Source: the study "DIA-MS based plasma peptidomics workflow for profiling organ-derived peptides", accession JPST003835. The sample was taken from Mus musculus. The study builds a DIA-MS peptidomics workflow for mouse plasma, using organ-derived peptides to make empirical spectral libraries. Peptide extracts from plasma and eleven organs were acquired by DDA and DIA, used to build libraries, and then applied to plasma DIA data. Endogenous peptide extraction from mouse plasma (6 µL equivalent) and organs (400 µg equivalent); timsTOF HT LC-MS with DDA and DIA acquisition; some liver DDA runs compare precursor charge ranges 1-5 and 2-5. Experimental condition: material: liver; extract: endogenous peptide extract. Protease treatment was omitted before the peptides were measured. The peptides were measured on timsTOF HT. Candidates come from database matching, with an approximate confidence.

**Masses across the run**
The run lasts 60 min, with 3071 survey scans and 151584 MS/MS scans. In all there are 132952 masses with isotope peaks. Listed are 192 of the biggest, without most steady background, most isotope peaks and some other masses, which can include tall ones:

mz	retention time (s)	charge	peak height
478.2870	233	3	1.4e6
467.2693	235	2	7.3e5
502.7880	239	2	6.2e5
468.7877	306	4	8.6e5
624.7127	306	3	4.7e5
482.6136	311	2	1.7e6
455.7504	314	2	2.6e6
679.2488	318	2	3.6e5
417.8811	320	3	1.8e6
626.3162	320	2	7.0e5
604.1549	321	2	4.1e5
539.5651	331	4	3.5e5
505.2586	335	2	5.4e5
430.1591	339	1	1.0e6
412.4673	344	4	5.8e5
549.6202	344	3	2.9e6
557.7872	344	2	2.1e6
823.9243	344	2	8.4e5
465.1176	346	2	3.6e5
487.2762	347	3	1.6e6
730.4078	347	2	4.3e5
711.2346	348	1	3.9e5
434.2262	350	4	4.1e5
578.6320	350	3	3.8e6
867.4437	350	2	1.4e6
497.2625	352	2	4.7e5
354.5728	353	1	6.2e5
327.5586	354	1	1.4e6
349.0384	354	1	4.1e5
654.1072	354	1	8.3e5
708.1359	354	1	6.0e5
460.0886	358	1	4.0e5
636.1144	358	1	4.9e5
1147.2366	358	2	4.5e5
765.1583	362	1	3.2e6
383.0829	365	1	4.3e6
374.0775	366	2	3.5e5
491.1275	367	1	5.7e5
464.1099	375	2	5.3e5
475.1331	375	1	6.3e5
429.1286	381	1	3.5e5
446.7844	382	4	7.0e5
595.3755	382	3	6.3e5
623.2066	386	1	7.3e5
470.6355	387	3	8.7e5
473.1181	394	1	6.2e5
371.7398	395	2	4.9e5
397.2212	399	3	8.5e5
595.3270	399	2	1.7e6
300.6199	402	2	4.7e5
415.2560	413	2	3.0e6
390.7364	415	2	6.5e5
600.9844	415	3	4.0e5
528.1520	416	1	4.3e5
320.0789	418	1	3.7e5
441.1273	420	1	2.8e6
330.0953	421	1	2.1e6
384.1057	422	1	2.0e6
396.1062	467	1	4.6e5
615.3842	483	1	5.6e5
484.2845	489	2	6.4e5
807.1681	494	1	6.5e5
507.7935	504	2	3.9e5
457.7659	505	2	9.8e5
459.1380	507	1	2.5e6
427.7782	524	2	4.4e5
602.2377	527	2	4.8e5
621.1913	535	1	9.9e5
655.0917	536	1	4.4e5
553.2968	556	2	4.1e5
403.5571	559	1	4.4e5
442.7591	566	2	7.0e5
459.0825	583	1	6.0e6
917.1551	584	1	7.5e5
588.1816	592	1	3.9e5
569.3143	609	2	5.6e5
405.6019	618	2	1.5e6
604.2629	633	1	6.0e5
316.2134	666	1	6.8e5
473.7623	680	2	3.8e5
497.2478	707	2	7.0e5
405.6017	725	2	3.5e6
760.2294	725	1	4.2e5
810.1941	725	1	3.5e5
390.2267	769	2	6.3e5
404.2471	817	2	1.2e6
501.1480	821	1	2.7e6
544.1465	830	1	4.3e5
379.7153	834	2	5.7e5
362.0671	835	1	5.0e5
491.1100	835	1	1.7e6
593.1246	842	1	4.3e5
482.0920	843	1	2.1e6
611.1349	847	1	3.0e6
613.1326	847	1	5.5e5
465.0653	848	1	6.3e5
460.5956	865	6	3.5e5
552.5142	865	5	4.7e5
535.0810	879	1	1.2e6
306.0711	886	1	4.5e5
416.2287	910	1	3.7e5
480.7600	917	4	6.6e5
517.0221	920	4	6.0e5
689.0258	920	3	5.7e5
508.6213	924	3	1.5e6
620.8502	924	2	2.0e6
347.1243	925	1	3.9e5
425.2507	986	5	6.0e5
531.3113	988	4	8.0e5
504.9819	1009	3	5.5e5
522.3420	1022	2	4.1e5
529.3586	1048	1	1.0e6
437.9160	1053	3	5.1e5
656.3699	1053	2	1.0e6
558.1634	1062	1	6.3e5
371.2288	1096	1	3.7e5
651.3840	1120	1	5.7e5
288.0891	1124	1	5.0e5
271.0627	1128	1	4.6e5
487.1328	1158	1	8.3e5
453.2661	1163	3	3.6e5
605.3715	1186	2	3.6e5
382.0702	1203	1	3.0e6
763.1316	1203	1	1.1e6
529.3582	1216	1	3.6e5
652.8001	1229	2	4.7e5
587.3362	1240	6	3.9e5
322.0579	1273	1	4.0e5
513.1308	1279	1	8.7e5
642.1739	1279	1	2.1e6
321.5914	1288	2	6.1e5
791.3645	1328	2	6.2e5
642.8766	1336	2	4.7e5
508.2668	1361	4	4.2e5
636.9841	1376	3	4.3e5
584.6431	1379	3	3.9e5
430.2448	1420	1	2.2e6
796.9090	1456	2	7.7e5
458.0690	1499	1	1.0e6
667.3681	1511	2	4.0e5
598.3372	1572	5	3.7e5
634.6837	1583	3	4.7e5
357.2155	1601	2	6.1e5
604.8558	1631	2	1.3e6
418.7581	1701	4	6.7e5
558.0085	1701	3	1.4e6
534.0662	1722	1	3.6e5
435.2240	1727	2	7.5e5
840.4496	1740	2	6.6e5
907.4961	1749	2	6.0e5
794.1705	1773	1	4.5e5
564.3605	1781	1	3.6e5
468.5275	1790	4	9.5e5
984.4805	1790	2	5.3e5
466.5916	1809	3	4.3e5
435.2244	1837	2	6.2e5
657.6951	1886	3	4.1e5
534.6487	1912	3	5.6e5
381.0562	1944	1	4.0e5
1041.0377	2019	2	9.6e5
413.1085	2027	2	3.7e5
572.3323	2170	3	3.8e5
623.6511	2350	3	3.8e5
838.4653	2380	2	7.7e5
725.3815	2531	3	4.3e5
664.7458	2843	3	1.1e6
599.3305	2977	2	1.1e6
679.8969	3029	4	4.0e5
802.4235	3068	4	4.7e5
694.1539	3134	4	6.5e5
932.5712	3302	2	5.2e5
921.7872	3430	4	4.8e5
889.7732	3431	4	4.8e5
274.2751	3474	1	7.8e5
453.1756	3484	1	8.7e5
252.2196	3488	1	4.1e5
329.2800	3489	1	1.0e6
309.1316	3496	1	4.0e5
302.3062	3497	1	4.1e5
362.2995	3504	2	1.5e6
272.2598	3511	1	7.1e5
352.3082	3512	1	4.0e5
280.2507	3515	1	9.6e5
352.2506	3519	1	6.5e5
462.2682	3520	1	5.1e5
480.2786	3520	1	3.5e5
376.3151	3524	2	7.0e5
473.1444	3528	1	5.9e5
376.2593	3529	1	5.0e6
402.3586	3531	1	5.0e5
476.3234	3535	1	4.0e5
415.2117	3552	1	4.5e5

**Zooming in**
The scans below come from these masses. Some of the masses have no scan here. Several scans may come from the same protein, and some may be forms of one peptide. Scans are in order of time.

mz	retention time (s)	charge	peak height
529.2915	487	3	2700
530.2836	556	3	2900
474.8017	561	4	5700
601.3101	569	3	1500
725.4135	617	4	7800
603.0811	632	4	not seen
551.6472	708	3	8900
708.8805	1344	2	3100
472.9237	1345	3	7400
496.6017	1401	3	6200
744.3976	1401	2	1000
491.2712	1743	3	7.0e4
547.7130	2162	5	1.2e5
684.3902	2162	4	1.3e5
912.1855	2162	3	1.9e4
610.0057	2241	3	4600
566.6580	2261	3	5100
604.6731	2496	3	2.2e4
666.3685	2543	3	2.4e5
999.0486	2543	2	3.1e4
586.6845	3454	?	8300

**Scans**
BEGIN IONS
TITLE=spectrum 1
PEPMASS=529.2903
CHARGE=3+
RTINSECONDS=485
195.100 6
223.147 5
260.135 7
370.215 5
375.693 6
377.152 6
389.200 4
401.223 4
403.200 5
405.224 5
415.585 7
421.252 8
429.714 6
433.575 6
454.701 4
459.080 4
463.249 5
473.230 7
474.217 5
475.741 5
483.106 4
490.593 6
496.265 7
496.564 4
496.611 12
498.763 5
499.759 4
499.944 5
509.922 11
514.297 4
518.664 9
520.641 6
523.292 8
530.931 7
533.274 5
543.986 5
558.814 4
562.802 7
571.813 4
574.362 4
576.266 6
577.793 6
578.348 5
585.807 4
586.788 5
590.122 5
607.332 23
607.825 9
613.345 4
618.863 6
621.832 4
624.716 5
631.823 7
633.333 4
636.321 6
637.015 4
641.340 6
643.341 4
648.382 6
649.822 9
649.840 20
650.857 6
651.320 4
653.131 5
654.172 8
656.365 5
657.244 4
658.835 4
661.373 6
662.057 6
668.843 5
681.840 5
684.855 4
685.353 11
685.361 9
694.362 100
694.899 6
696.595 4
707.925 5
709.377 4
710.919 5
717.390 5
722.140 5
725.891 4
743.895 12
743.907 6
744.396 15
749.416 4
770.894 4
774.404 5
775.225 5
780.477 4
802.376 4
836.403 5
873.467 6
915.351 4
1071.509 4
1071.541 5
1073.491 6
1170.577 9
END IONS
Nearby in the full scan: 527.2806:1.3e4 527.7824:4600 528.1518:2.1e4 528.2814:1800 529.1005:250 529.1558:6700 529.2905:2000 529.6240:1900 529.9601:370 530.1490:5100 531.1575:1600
Possible sequences:
1) VVSSPDKDRGEVVKA: almost certain, 99%
Protein: Acyl-coenzyme A synthetase ACSM1, mitochondrial (Acsm1, Q91VA0)
Explained peaks:
496.265: y14+++
523.292: prec-H2O+++
558.814: y10++
607.332: y11++
650.857: y12++
684.855: b13++
685.361: y13-H2O++
694.362: y13++
743.895: y14++
744.396: y14++ iso1
873.467: y8
1170.577: b11

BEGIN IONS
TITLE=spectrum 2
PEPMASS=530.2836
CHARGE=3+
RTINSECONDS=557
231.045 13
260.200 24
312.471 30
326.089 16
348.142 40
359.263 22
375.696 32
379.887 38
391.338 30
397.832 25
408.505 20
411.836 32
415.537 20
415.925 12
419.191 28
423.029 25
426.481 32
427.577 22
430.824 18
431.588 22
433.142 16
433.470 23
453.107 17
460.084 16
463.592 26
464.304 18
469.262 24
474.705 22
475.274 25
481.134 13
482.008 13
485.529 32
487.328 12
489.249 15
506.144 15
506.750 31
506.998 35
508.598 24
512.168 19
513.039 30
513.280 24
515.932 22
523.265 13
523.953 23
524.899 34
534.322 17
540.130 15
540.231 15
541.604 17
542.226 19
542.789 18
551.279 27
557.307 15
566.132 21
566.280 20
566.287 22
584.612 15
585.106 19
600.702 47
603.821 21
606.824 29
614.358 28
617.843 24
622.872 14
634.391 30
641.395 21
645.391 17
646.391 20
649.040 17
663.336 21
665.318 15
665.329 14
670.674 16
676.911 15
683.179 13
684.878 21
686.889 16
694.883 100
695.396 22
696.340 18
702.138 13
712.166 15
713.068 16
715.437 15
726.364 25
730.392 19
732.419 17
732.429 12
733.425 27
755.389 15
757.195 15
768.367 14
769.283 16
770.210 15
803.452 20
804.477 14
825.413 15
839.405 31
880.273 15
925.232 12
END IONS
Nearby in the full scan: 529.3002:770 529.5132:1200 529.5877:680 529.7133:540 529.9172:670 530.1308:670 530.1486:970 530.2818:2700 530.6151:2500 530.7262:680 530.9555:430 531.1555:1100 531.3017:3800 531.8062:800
Possible sequences:
1) EAPGRSSTASGTQVLK: highly likely, 90%
Protein: Integrin alpha-5 (Itga5, P11688)
Explained peaks:
260.200: y2
359.263: y3
487.328: y4
617.843: y12++
645.391: y6
665.318: b14++
694.883: y14++
730.392: y15++
732.429: y7
768.367: b8-H2O
803.452: y8
839.405: b9-H2O

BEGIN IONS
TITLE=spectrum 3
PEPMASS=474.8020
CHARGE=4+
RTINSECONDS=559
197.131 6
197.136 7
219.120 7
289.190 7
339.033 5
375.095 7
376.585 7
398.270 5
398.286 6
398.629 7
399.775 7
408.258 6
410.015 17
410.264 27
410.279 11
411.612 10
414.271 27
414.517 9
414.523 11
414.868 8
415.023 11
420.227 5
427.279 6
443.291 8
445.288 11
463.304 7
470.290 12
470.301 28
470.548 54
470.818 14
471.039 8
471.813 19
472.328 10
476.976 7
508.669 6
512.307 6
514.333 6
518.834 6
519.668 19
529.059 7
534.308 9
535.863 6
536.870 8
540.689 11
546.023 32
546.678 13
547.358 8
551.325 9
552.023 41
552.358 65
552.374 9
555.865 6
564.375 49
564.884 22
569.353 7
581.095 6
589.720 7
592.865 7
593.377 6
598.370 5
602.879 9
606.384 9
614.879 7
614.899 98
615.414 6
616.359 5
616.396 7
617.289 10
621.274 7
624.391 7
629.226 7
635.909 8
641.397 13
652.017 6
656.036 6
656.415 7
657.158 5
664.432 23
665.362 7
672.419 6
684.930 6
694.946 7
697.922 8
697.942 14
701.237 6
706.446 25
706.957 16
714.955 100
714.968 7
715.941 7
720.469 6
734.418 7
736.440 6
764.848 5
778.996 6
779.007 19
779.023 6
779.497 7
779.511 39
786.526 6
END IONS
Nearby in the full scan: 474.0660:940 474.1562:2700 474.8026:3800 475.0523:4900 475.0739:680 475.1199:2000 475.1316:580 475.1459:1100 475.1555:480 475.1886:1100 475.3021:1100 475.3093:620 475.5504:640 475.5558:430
Possible sequences:
1) ELPKTVTGKIKRKELR: almost certain, 99%
Protein: Acyl-coenzyme A synthetase ACSM1, mitochondrial (Acsm1, Q91VA0)
Explained peaks:
376.585: y9+++
398.286: int IKR
410.264: y10+++
414.271: y14++++
414.523: y14++++ iso1
443.291: y11+++
463.304: y7-NH3++
470.301: prec-H2O++++
470.548: prec-NH3++++
471.813: y7++
476.976: y12+++
519.668: y13+++
535.863: y8++
551.325: b5-H2O
552.023: y14+++
552.358: y14+++ iso1
555.865: y9-NH3++
564.375: y9++
589.720: y15+++
598.370: b11++
606.384: y10-NH3++
614.899: y10++
664.432: y11++
706.446: y12-NH3++
714.955: y12++
779.007: y13++

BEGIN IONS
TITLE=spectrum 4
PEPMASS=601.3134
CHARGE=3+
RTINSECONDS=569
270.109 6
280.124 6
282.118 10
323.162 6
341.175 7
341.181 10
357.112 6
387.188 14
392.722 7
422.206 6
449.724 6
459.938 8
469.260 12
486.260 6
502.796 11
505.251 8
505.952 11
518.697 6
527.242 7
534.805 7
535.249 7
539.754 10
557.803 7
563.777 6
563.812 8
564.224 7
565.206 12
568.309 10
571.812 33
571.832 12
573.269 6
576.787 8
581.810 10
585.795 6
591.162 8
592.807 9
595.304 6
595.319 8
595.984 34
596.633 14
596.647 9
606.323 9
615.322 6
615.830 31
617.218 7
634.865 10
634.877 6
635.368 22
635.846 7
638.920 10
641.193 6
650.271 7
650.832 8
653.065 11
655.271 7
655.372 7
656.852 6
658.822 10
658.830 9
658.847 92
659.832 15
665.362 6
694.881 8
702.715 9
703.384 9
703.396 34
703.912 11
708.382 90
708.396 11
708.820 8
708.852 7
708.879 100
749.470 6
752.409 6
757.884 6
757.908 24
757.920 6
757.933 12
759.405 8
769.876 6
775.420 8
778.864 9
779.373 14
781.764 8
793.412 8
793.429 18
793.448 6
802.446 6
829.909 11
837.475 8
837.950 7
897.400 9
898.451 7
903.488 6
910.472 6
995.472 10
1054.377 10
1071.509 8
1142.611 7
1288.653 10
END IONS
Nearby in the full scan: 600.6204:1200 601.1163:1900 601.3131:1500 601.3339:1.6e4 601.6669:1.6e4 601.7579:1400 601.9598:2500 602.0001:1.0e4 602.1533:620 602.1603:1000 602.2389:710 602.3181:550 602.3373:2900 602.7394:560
Possible sequences:
1) ESAVVSSPDKDRGEVVK: highly likely, 90%
Protein: Acyl-coenzyme A synthetase ACSM1, mitochondrial (Acsm1, Q91VA0)
Explained peaks:
270.109: b3-H2O
341.181: int PDK
387.188: b4
392.722: y7-H2O++
486.260: b5
571.812: y10++
595.304: prec-H2O+++
606.323: y11-H2O++
615.322: y11++
658.847: y12++
708.382: y13++
757.908: y14++
769.876: b15-H2O++
793.429: y15++
802.446: y7
1142.611: y10

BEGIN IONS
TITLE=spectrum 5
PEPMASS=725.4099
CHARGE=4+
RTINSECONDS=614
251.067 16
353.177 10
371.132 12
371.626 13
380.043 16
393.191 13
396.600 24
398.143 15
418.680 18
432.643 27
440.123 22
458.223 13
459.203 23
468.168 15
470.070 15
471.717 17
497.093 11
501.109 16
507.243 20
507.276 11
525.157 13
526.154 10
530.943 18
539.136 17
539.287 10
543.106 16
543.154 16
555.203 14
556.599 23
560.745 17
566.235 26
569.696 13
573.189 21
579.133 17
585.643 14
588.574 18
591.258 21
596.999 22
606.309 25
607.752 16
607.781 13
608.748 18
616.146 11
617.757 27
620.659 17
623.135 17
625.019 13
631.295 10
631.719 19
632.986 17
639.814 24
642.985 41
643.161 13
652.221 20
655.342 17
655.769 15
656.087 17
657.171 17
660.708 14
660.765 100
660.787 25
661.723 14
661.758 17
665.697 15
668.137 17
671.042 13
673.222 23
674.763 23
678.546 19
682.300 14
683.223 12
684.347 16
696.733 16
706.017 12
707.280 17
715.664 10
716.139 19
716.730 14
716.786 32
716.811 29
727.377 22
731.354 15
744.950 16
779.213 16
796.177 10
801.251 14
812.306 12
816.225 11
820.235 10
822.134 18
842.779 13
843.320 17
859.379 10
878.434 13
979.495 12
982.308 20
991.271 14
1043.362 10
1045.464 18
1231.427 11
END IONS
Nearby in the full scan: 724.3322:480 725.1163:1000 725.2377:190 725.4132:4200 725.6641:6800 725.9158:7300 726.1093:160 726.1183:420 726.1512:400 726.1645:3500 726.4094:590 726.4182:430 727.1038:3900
Possible sequences: not identified

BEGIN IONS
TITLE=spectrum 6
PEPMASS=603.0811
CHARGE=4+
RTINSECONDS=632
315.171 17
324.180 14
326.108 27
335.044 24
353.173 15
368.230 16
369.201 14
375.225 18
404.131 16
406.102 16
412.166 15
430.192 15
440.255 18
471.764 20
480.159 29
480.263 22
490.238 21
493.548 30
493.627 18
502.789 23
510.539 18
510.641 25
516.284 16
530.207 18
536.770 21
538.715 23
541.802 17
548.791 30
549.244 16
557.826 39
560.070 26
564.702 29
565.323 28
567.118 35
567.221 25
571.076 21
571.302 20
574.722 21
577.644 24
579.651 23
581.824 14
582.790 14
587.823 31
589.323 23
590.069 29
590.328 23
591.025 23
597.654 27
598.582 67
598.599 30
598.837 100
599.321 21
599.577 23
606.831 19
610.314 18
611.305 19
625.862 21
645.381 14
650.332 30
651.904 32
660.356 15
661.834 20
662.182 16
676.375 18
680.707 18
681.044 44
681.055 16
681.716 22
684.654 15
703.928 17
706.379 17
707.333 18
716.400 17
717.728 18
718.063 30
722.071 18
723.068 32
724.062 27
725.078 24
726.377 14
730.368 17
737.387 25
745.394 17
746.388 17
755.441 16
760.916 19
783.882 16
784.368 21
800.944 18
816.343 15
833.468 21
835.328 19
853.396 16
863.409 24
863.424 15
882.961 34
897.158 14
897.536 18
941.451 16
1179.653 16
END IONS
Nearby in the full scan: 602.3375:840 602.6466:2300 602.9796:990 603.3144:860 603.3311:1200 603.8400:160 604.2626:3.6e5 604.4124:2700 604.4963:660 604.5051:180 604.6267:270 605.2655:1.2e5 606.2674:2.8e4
Possible sequences:
1) ELQHHVKSVTAPYKYPRKVE: highly likely, 90%
Protein: Acyl-coenzyme A synthetase ACSM1, mitochondrial (Acsm1, Q91VA0)
Explained peaks:
375.225: y3
480.263: b8++
490.238: b4-H2O
510.539: y17++++
541.802: y8++
571.302: b10-H2O++
581.824: y9-NH3++
590.328: y9++
598.582: prec-H2O++++
598.837: prec-NH3++++
606.831: b11-H2O++
676.375: y11++
723.068: y18+++
726.377: b6-H2O
737.387: b13-NH3++
760.916: y13-NH3++
800.944: b14-H2O++
833.468: y14++
882.961: b15-NH3++
1179.653: y9

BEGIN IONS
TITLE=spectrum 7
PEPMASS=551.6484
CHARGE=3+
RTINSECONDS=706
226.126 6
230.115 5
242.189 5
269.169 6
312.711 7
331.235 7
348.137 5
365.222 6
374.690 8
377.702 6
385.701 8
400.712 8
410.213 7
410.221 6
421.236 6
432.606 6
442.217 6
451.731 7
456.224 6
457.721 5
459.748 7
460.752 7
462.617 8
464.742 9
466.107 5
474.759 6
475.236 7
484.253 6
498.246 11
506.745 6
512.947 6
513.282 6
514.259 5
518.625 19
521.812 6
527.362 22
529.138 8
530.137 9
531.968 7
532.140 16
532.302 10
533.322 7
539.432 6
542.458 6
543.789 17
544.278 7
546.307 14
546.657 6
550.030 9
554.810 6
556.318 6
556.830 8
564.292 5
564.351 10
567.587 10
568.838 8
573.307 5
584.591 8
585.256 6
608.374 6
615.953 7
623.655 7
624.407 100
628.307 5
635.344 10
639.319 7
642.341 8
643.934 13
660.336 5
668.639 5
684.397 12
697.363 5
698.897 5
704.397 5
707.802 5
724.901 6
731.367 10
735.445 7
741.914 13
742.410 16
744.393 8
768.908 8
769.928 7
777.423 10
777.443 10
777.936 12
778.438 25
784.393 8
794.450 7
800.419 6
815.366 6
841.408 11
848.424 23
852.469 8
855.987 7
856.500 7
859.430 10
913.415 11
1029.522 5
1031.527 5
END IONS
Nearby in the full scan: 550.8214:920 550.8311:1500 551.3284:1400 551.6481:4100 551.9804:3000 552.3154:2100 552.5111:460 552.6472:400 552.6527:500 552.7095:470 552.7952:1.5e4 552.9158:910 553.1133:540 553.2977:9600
Possible sequences:
1) VADKKEETQPPVALK: almost certain, 99%
Protein: SERPINE1 mRNA-binding protein 1 (Serbp1, Q9CY58)
Explained peaks:
242.189: y2-H2O
312.711: y6++
331.235: y3
365.222: int PPVA
400.712: b7++
506.745: b9-NH3++
518.625: y14+++
527.362: y5
624.407: y6
684.397: y12++
697.363: b13++
735.445: y7-NH3
741.914: y13++
742.410: y13++ iso1
768.908: y14-NH3++
777.423: y14++
800.419: b7
1029.522: b9

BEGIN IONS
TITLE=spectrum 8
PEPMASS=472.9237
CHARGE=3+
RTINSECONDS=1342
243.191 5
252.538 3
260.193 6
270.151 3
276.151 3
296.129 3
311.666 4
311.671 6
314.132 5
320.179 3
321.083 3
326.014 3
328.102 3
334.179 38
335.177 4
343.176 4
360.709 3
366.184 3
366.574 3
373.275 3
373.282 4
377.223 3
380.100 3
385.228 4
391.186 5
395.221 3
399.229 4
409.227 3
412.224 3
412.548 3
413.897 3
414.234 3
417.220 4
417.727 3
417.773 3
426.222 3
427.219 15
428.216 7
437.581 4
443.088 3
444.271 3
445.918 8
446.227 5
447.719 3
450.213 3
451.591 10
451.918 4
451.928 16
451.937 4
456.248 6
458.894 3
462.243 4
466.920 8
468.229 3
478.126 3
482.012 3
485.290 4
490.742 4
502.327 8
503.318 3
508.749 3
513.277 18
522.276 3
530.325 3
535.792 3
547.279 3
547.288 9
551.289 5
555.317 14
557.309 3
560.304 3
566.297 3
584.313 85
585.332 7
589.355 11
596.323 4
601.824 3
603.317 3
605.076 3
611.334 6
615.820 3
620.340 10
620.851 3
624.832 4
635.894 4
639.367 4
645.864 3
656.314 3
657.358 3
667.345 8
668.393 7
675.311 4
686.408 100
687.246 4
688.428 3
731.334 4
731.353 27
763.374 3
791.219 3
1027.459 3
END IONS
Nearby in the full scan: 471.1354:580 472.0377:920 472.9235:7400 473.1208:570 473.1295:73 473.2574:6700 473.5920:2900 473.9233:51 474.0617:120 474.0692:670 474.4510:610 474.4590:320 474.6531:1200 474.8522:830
Possible sequences:
1) GLRGEAM(ox)PSELKL: almost certain, 99%
Protein: Glyoxylate reductase/hydroxypyruvate reductase (Grhpr, Q91Z53)
Explained peaks:
260.193: y2
314.132: int PSE
366.184: b7++
373.282: y3
385.228: y7-CH4SO++
417.220: y7++
427.219: int PSEL
451.591: prec-CH4SO+++
451.928: prec-CH4SO+++ iso1
466.920: prec-H2O+++
485.290: y4-NH3
502.327: y4
508.749: y9-NH3++
513.277: b5
555.317: int PSELK
566.297: b6-H2O
584.313: b6
589.355: y5
668.393: y6-H2O
686.408: y6
731.353: b7
1027.459: b10-NH3

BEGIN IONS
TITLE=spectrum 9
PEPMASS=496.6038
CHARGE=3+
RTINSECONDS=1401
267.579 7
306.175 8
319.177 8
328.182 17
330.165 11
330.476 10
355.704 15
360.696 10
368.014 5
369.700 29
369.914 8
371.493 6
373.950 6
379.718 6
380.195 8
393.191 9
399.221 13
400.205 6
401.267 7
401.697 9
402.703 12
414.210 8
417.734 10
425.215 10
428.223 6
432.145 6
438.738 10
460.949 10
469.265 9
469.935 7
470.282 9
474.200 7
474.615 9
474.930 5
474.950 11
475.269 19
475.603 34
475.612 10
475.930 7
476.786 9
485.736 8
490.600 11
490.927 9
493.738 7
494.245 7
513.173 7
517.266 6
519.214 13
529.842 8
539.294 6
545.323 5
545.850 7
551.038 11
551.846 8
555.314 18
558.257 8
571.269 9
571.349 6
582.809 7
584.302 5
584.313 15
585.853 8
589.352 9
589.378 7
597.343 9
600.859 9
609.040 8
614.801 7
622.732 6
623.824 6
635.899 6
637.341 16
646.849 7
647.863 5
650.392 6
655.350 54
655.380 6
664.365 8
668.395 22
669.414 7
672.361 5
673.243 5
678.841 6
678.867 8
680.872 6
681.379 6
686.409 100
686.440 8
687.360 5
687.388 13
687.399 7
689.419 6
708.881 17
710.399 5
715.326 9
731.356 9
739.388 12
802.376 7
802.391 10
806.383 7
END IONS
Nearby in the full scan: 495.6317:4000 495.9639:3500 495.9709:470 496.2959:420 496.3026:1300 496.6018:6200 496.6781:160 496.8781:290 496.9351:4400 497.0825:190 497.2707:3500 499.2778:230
Relative to scan 8, this peptide measures about 71.04 Da heavier. Shared peaks include scan 8's y5 and y6. Moved by the same mass, divided by the ion's charge: that scan's b5 to 584.313 (b6 here), b6 to 655.350 (b7 here), b7 to 802.391 (b8 here), b7++ to 401.697 (b8++ here).
Possible sequences:
1) AGLRGEAM(ox)PSELKL: almost certain, 99%
Protein: Glyoxylate reductase/hydroxypyruvate reductase (Grhpr, Q91Z53)
Explained peaks:
319.177: b7-H2O++
328.182: b7++
330.165: int SEL
393.191: b8-NH3++
401.697: b8++
414.210: int RGEA
475.269: prec-CH4SO+++
490.600: prec-H2O+++
490.927: prec-NH3+++
493.738: b10++
494.245: b10++ iso1
517.266: y9++
555.314: int PSELK
558.257: b11++
571.349: y5-H2O
584.313: b6
589.352: y5
614.801: b12++
623.824: y11++
637.341: b7-H2O
655.350: b7
668.395: y6-H2O
678.841: b13++
686.409: y6
708.881: y13++
802.391: b8

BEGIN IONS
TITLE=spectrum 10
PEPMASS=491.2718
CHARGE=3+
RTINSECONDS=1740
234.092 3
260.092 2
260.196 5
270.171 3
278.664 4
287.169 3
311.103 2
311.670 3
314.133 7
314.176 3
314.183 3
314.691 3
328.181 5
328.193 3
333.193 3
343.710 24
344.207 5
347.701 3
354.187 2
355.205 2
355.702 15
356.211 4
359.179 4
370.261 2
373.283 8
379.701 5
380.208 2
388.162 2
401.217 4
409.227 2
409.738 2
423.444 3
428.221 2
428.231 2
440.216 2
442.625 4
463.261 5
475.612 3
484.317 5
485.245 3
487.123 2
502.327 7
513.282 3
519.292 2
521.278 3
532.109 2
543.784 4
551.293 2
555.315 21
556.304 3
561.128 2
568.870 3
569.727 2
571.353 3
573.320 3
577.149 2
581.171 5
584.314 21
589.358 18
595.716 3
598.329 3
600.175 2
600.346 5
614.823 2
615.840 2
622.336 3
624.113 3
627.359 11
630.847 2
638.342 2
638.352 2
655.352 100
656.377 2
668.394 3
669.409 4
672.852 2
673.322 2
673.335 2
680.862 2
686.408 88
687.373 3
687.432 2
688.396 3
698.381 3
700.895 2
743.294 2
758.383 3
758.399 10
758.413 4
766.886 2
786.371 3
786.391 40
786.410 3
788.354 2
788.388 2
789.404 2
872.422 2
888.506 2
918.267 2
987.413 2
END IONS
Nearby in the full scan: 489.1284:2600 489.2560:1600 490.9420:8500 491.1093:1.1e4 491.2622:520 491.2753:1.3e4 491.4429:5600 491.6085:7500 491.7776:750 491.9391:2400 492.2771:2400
Relative to scan 9, the neutral mass is about 16.00 Da lighter. Shared peaks include scan 9's b6, b7, b7++, y5 and y6. Moved by the same mass, divided by the ion's charge: that scan's b8 to 786.391, y11++ to 615.840, y13++ to 700.895.
Possible sequences:
1) AGLRGEAMPSELKL: almost certain, 99%
Protein: Glyoxylate reductase/hydroxypyruvate reductase (Grhpr, Q91Z53)
Explained peaks:
260.196: y2
328.181: b7++
343.710: y6++
373.283: y3
409.227: y7++
484.317: y4-H2O
502.327: y4
555.315: int PSELK
571.353: y5-H2O
584.314: b6
589.358: y5
615.840: y11++
627.359: a7
655.352: b7
668.394: y6-H2O
686.408: y6
700.895: y13++
758.399: a8
786.391: b8

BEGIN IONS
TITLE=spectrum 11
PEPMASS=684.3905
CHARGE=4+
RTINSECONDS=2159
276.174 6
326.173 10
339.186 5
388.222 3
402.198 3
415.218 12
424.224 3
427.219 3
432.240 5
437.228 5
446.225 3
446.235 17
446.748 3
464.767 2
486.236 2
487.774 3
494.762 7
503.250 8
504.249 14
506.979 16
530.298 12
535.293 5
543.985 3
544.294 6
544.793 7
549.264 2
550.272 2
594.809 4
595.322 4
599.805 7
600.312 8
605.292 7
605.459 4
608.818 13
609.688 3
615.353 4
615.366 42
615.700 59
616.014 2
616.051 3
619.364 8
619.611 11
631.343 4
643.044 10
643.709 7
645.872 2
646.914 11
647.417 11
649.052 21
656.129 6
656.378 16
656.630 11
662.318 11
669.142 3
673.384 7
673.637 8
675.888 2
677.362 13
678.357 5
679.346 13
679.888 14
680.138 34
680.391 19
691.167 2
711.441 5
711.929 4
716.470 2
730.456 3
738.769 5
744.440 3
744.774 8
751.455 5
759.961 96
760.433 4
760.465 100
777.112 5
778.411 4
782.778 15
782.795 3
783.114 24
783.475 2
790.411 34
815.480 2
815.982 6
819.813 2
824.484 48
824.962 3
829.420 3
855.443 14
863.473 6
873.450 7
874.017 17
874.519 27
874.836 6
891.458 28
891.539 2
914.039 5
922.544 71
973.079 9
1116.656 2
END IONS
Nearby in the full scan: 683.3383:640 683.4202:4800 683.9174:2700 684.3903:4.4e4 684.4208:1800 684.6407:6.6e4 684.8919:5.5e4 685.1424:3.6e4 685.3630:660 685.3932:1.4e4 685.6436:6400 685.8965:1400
Possible sequences:
1) (ac)-AFKDTGKTPVEPEVAIHRIRITLT: almost certain, 99%
Protein: Small ribosomal subunit protein uS10 (Rps20, P60867)
Explained peaks:
276.174: int FK
326.173: int PVE
388.222: int TGKT
402.198: int KDTG
427.219: int TPVE
437.228: b8-H2O++
446.235: b8++
486.236: b4-H2O
494.762: b9++
504.249: b4
506.979: y13+++
535.293: b10-H2O++
544.294: b10++
544.793: b10++ iso1
599.805: b11-H2O++
600.312: b11-NH3++
605.292: b5
608.818: b11++
615.366: y16+++
615.700: y16+++ iso1
619.364: y22++++
619.611: y22++++ iso1
646.914: y11++
647.417: y11++ iso1
649.052: y17+++
656.129: y23++++
656.378: y23++++ iso1
656.630: y23++++ iso2
662.318: b6
679.888: prec-H2O++++
680.138: prec-NH3++++
680.391: prec-NH3++++ iso1
711.441: y12++
716.470: y6
744.440: y20+++
751.455: y13-NH3++
759.961: y13++
760.465: y13++ iso1
782.778: y21+++
783.114: y21+++ iso1
790.411: b7
815.480: y14-H2O++
815.982: y14-NH3++
824.484: y14++
863.473: b16++
873.450: b8-H2O
874.017: y15++
874.519: y15++ iso1
891.458: b8
914.039: y16-NH3++
922.544: y16++
973.079: y17++

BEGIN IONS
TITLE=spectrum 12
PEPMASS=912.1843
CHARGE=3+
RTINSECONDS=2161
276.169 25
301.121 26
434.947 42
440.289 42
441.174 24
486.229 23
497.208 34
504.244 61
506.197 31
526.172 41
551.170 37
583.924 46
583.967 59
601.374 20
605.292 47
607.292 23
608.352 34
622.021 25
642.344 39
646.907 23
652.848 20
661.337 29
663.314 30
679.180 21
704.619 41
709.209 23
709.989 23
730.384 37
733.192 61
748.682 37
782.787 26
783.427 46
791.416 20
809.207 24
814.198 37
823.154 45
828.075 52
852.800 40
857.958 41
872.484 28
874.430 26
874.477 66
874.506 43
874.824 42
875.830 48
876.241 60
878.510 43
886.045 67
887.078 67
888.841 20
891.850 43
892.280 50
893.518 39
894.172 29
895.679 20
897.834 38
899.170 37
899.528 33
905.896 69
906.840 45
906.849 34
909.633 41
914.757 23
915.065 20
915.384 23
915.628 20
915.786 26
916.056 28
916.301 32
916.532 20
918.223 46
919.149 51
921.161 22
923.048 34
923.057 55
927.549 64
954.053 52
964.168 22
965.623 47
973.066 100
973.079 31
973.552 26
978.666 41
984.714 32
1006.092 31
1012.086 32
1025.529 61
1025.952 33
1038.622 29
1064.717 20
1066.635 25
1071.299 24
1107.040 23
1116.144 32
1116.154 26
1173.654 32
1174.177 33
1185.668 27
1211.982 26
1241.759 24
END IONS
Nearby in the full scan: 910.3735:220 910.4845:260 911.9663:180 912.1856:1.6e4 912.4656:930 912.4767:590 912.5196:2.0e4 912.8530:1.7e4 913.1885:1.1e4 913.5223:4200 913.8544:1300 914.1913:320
Same neutral mass as scan 11, at another charge and at about the same time. The peaks in common include scan 11's b4, b5, y11++ and y17++.
Possible sequences:
1) (ac)-AFKDTGKTPVEPEVAIHRIRITLT: about even, 60%
Protein: Small ribosomal subunit protein uS10 (Rps20, P60867), if the peptide is right
Explained peaks:
486.229: b4-H2O
504.244: b4
605.292: b5
646.907: y11++
874.430: b8-NH3
973.066: y17++
1116.144: y20++
1173.654: y21++

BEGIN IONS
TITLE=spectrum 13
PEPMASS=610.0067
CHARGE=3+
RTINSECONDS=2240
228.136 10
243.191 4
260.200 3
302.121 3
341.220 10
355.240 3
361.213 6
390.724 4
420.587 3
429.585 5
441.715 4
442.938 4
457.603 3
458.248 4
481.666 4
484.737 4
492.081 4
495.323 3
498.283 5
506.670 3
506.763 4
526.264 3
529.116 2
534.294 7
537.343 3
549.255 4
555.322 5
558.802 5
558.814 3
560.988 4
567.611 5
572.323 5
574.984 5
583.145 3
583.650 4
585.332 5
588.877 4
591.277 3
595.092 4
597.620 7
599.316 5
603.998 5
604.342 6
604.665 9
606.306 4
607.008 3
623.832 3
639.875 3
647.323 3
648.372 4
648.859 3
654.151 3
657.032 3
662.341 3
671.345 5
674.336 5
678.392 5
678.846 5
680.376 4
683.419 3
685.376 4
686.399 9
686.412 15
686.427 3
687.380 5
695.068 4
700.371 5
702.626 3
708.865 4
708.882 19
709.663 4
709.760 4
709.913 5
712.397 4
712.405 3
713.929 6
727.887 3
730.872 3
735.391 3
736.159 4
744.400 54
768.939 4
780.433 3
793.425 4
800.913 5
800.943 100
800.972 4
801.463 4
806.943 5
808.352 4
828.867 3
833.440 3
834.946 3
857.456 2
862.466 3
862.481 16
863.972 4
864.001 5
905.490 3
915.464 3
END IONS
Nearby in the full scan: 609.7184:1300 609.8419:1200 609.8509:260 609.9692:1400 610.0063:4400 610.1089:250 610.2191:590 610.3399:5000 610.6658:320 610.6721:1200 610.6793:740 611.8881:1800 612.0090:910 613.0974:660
Against scan 9, the neutral mass is about 340.21 Da heavier. Recurring here: that scan's y6, y11++ and y13++. Moved by the same mass, divided by the ion's charge: that scan's b7++ to 498.283 (b10++ here).
Possible sequences:
1) NLLAGLRGEAM(ox)PSELKL: almost certain, 99%
Protein: Glyoxylate reductase/hydroxypyruvate reductase (Grhpr, Q91Z53)
Explained peaks:
228.136: b2
260.200: y2
341.220: b3
498.283: b10++
572.323: y5-NH3
603.998: prec-H2O+++
604.342: prec-NH3+++
623.832: y11++
648.372: y12-CH4SO++
680.376: y12++
686.412: y6
700.371: y13-NH3++
708.882: y13++
712.405: y14-CH4SO++
735.391: y14-H2O++
744.400: y14++
800.943: y15++
833.440: y7

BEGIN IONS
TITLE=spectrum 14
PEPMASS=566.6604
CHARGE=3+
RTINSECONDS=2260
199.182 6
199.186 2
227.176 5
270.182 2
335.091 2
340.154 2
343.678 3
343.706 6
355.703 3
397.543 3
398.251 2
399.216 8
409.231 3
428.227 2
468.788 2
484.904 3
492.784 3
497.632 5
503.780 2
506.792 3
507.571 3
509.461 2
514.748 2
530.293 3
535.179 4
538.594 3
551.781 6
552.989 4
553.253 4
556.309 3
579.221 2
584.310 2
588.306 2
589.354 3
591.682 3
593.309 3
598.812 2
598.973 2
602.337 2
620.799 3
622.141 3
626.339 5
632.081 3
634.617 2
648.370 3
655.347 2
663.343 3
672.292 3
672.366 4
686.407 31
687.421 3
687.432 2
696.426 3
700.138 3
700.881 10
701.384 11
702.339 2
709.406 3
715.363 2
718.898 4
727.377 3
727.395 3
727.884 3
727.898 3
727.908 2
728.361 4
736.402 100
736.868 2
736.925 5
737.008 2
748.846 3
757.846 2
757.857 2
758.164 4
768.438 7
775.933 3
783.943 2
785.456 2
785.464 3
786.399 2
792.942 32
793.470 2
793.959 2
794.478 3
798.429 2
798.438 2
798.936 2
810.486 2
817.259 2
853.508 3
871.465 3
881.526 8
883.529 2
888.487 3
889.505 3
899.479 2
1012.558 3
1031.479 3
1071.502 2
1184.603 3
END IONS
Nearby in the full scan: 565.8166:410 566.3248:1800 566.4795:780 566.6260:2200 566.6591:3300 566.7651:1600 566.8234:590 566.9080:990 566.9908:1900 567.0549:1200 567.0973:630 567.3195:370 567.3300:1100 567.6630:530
Compared with scan 10, this peptide measures about 226.17 Da heavier. Shared peaks include that scan's y5, y6, y6++, y7++ and y13++. Shifted by that mass: scan 10's b6 to 810.486 (b8 here), b7 to 881.526 (b9 here), b8 to 1012.558 (b10 here).
Possible sequences:
1) LLAGLRGEAMPSELKL: almost certain, 99%
Protein: Glyoxylate reductase/hydroxypyruvate reductase (Grhpr, Q91Z53)
Explained peaks:
199.182: a2
227.176: b2
343.706: y6++
398.251: int AGLR
409.231: y7++
506.792: b10++
589.354: y5
663.343: b13++
672.366: y12++
686.407: y6
700.881: y13++
701.384: y13++ iso1
727.395: y14-H2O++
727.884: y14-NH3++
727.898: y14-H2O++ iso1
736.402: y14++
783.943: b15++
792.942: y15++
793.470: b8-NH3
810.486: b8
871.465: y8-NH3
881.526: b9
888.487: y8
1012.558: b10

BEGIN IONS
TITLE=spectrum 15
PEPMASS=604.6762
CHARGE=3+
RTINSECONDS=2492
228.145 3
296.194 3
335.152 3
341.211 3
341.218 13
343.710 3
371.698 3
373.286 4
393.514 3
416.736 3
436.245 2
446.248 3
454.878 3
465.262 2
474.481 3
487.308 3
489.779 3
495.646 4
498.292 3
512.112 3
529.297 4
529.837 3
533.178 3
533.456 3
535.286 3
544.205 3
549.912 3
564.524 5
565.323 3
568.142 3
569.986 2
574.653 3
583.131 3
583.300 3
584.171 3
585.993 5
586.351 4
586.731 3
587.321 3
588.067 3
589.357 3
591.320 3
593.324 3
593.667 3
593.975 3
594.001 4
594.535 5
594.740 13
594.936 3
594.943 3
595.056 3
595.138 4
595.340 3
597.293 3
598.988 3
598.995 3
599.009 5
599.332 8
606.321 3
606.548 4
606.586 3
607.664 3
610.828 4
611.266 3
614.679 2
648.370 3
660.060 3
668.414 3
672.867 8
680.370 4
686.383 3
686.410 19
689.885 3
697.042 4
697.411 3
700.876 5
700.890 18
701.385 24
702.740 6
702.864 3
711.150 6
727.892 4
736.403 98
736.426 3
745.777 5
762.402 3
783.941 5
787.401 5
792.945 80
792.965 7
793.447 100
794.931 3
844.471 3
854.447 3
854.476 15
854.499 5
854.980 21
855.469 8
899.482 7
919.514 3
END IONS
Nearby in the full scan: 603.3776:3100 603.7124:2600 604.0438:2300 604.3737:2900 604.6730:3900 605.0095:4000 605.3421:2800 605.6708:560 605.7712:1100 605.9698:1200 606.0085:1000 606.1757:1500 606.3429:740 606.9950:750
Against scan 13, the neutral mass is about 15.99 Da lighter. The peaks in common include scan 13's b3, b10++ and y6. Moved by the same mass, divided by the ion's charge: scan 13's y13++ to 700.876, y14++ to 736.403, y15++ to 792.945.
Possible sequences:
1) NLLAGLRGEAMPSELKL: highly likely, 90%
Protein: Glyoxylate reductase/hydroxypyruvate reductase (Grhpr, Q91Z53)
Explained peaks:
341.218: b3
343.710: y6++
373.286: y3
489.779: b10-NH3++
498.292: b10++
589.357: y5
598.995: prec-NH3+++
686.410: y6
700.876: y13++
727.892: y14-NH3++
736.403: y14++
783.941: y15-H2O++
792.945: y15++
793.447: y15++ iso1

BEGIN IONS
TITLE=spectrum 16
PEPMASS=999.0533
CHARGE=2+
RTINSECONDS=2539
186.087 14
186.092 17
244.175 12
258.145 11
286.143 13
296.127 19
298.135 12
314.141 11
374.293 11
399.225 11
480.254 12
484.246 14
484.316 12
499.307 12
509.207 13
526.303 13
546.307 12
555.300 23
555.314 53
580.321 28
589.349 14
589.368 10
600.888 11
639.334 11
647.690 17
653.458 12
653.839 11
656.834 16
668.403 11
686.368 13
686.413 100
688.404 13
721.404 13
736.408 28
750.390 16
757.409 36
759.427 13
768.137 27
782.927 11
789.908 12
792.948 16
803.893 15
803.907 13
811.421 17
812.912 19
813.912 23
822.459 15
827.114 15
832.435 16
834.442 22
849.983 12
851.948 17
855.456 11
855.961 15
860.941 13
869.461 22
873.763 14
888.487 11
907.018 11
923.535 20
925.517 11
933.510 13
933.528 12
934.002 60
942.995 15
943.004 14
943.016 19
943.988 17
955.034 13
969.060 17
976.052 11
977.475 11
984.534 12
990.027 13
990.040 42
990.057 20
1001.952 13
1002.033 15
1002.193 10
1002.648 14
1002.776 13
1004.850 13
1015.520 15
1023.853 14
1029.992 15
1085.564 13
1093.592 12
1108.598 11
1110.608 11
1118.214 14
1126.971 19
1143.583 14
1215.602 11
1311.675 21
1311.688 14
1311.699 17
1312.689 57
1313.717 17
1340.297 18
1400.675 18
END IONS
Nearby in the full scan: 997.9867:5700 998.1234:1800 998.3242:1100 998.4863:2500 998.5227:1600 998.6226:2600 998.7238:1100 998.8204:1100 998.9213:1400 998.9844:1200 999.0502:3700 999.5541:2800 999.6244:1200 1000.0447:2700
Compared with scan 15, the neutral mass is about 185.09 Da heavier. Shared peaks include scan 15's y5, y6, y14++ and y15++. Moved by the same mass: that scan's b3 to 526.303 (b5 here).
Possible sequences:
1) ANNLLAGLRGEAMPSELKL: almost certain, 99%
Protein: Glyoxylate reductase/hydroxypyruvate reductase (Grhpr, Q91Z53)
Explained peaks:
186.087: b2
484.316: y4-H2O
526.303: b5
546.307: b11-H2O++
555.300: b11++
555.314: int PSELK
589.349: y5
668.403: y6-H2O
686.413: y6
736.408: y14++
792.948: y15++
803.907: b16-H2O++
812.912: b16++
860.941: b17-NH3++
869.461: b17++
888.487: y8
923.535: b9
933.510: b18++
990.040: prec-H2O++
1311.688: b13

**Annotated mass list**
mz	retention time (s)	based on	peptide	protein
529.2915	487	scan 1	VVSSPDKDRGEVVKA	Acsm1
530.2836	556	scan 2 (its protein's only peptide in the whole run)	EAPGRSSTASGTQVLK	Itga5 (rests on one peptide)
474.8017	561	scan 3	ELPKTVTGKIKRKELR	Acsm1
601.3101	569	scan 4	ESAVVSSPDKDRGEVVK	Acsm1
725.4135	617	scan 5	unassigned	-
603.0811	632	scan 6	ELQHHVKSVTAPYKYPRKVE	Acsm1
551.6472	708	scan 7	VADKKEETQPPVALK	Serbp1
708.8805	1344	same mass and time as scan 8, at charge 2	GLRGEAM(ox)PSELKL	Grhpr
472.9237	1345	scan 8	GLRGEAM(ox)PSELKL	Grhpr
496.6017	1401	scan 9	AGLRGEAM(ox)PSELKL	Grhpr
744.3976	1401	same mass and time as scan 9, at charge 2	AGLRGEAM(ox)PSELKL	Grhpr
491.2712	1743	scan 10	AGLRGEAMPSELKL	Grhpr
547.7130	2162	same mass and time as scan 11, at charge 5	(ac)-AFKDTGKTPVEPEVAIHRIRITLT	Rps20
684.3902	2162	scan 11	(ac)-AFKDTGKTPVEPEVAIHRIRITLT	Rps20
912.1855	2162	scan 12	(ac)-AFKDTGKTPVEPEVAIHRIRITLT (uncertain)	Rps20, if the peptide is right
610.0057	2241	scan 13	NLLAGLRGEAM(ox)PSELKL	Grhpr
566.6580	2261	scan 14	LLAGLRGEAMPSELKL	Grhpr
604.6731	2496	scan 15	NLLAGLRGEAMPSELKL	Grhpr
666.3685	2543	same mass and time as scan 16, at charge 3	ANNLLAGLRGEAMPSELKL	Grhpr
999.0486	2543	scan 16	ANNLLAGLRGEAMPSELKL	Grhpr
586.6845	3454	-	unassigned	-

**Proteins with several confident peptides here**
- Scans 1, 3, 4 and 6: 4 peptides of Acyl-coenzyme A synthetase ACSM1, mitochondrial (Acsm1, Q91VA0). These scans cover residues 492-509, 528-547 and 551-566 of its 573 residues.
- Scans 8, 9, 10, 13, 14, 15 and 16: 5 peptides of Glyoxylate reductase/hydroxypyruvate reductase (Grhpr, Q91Z53). These scans cover residues 310-328 of its 328 residues.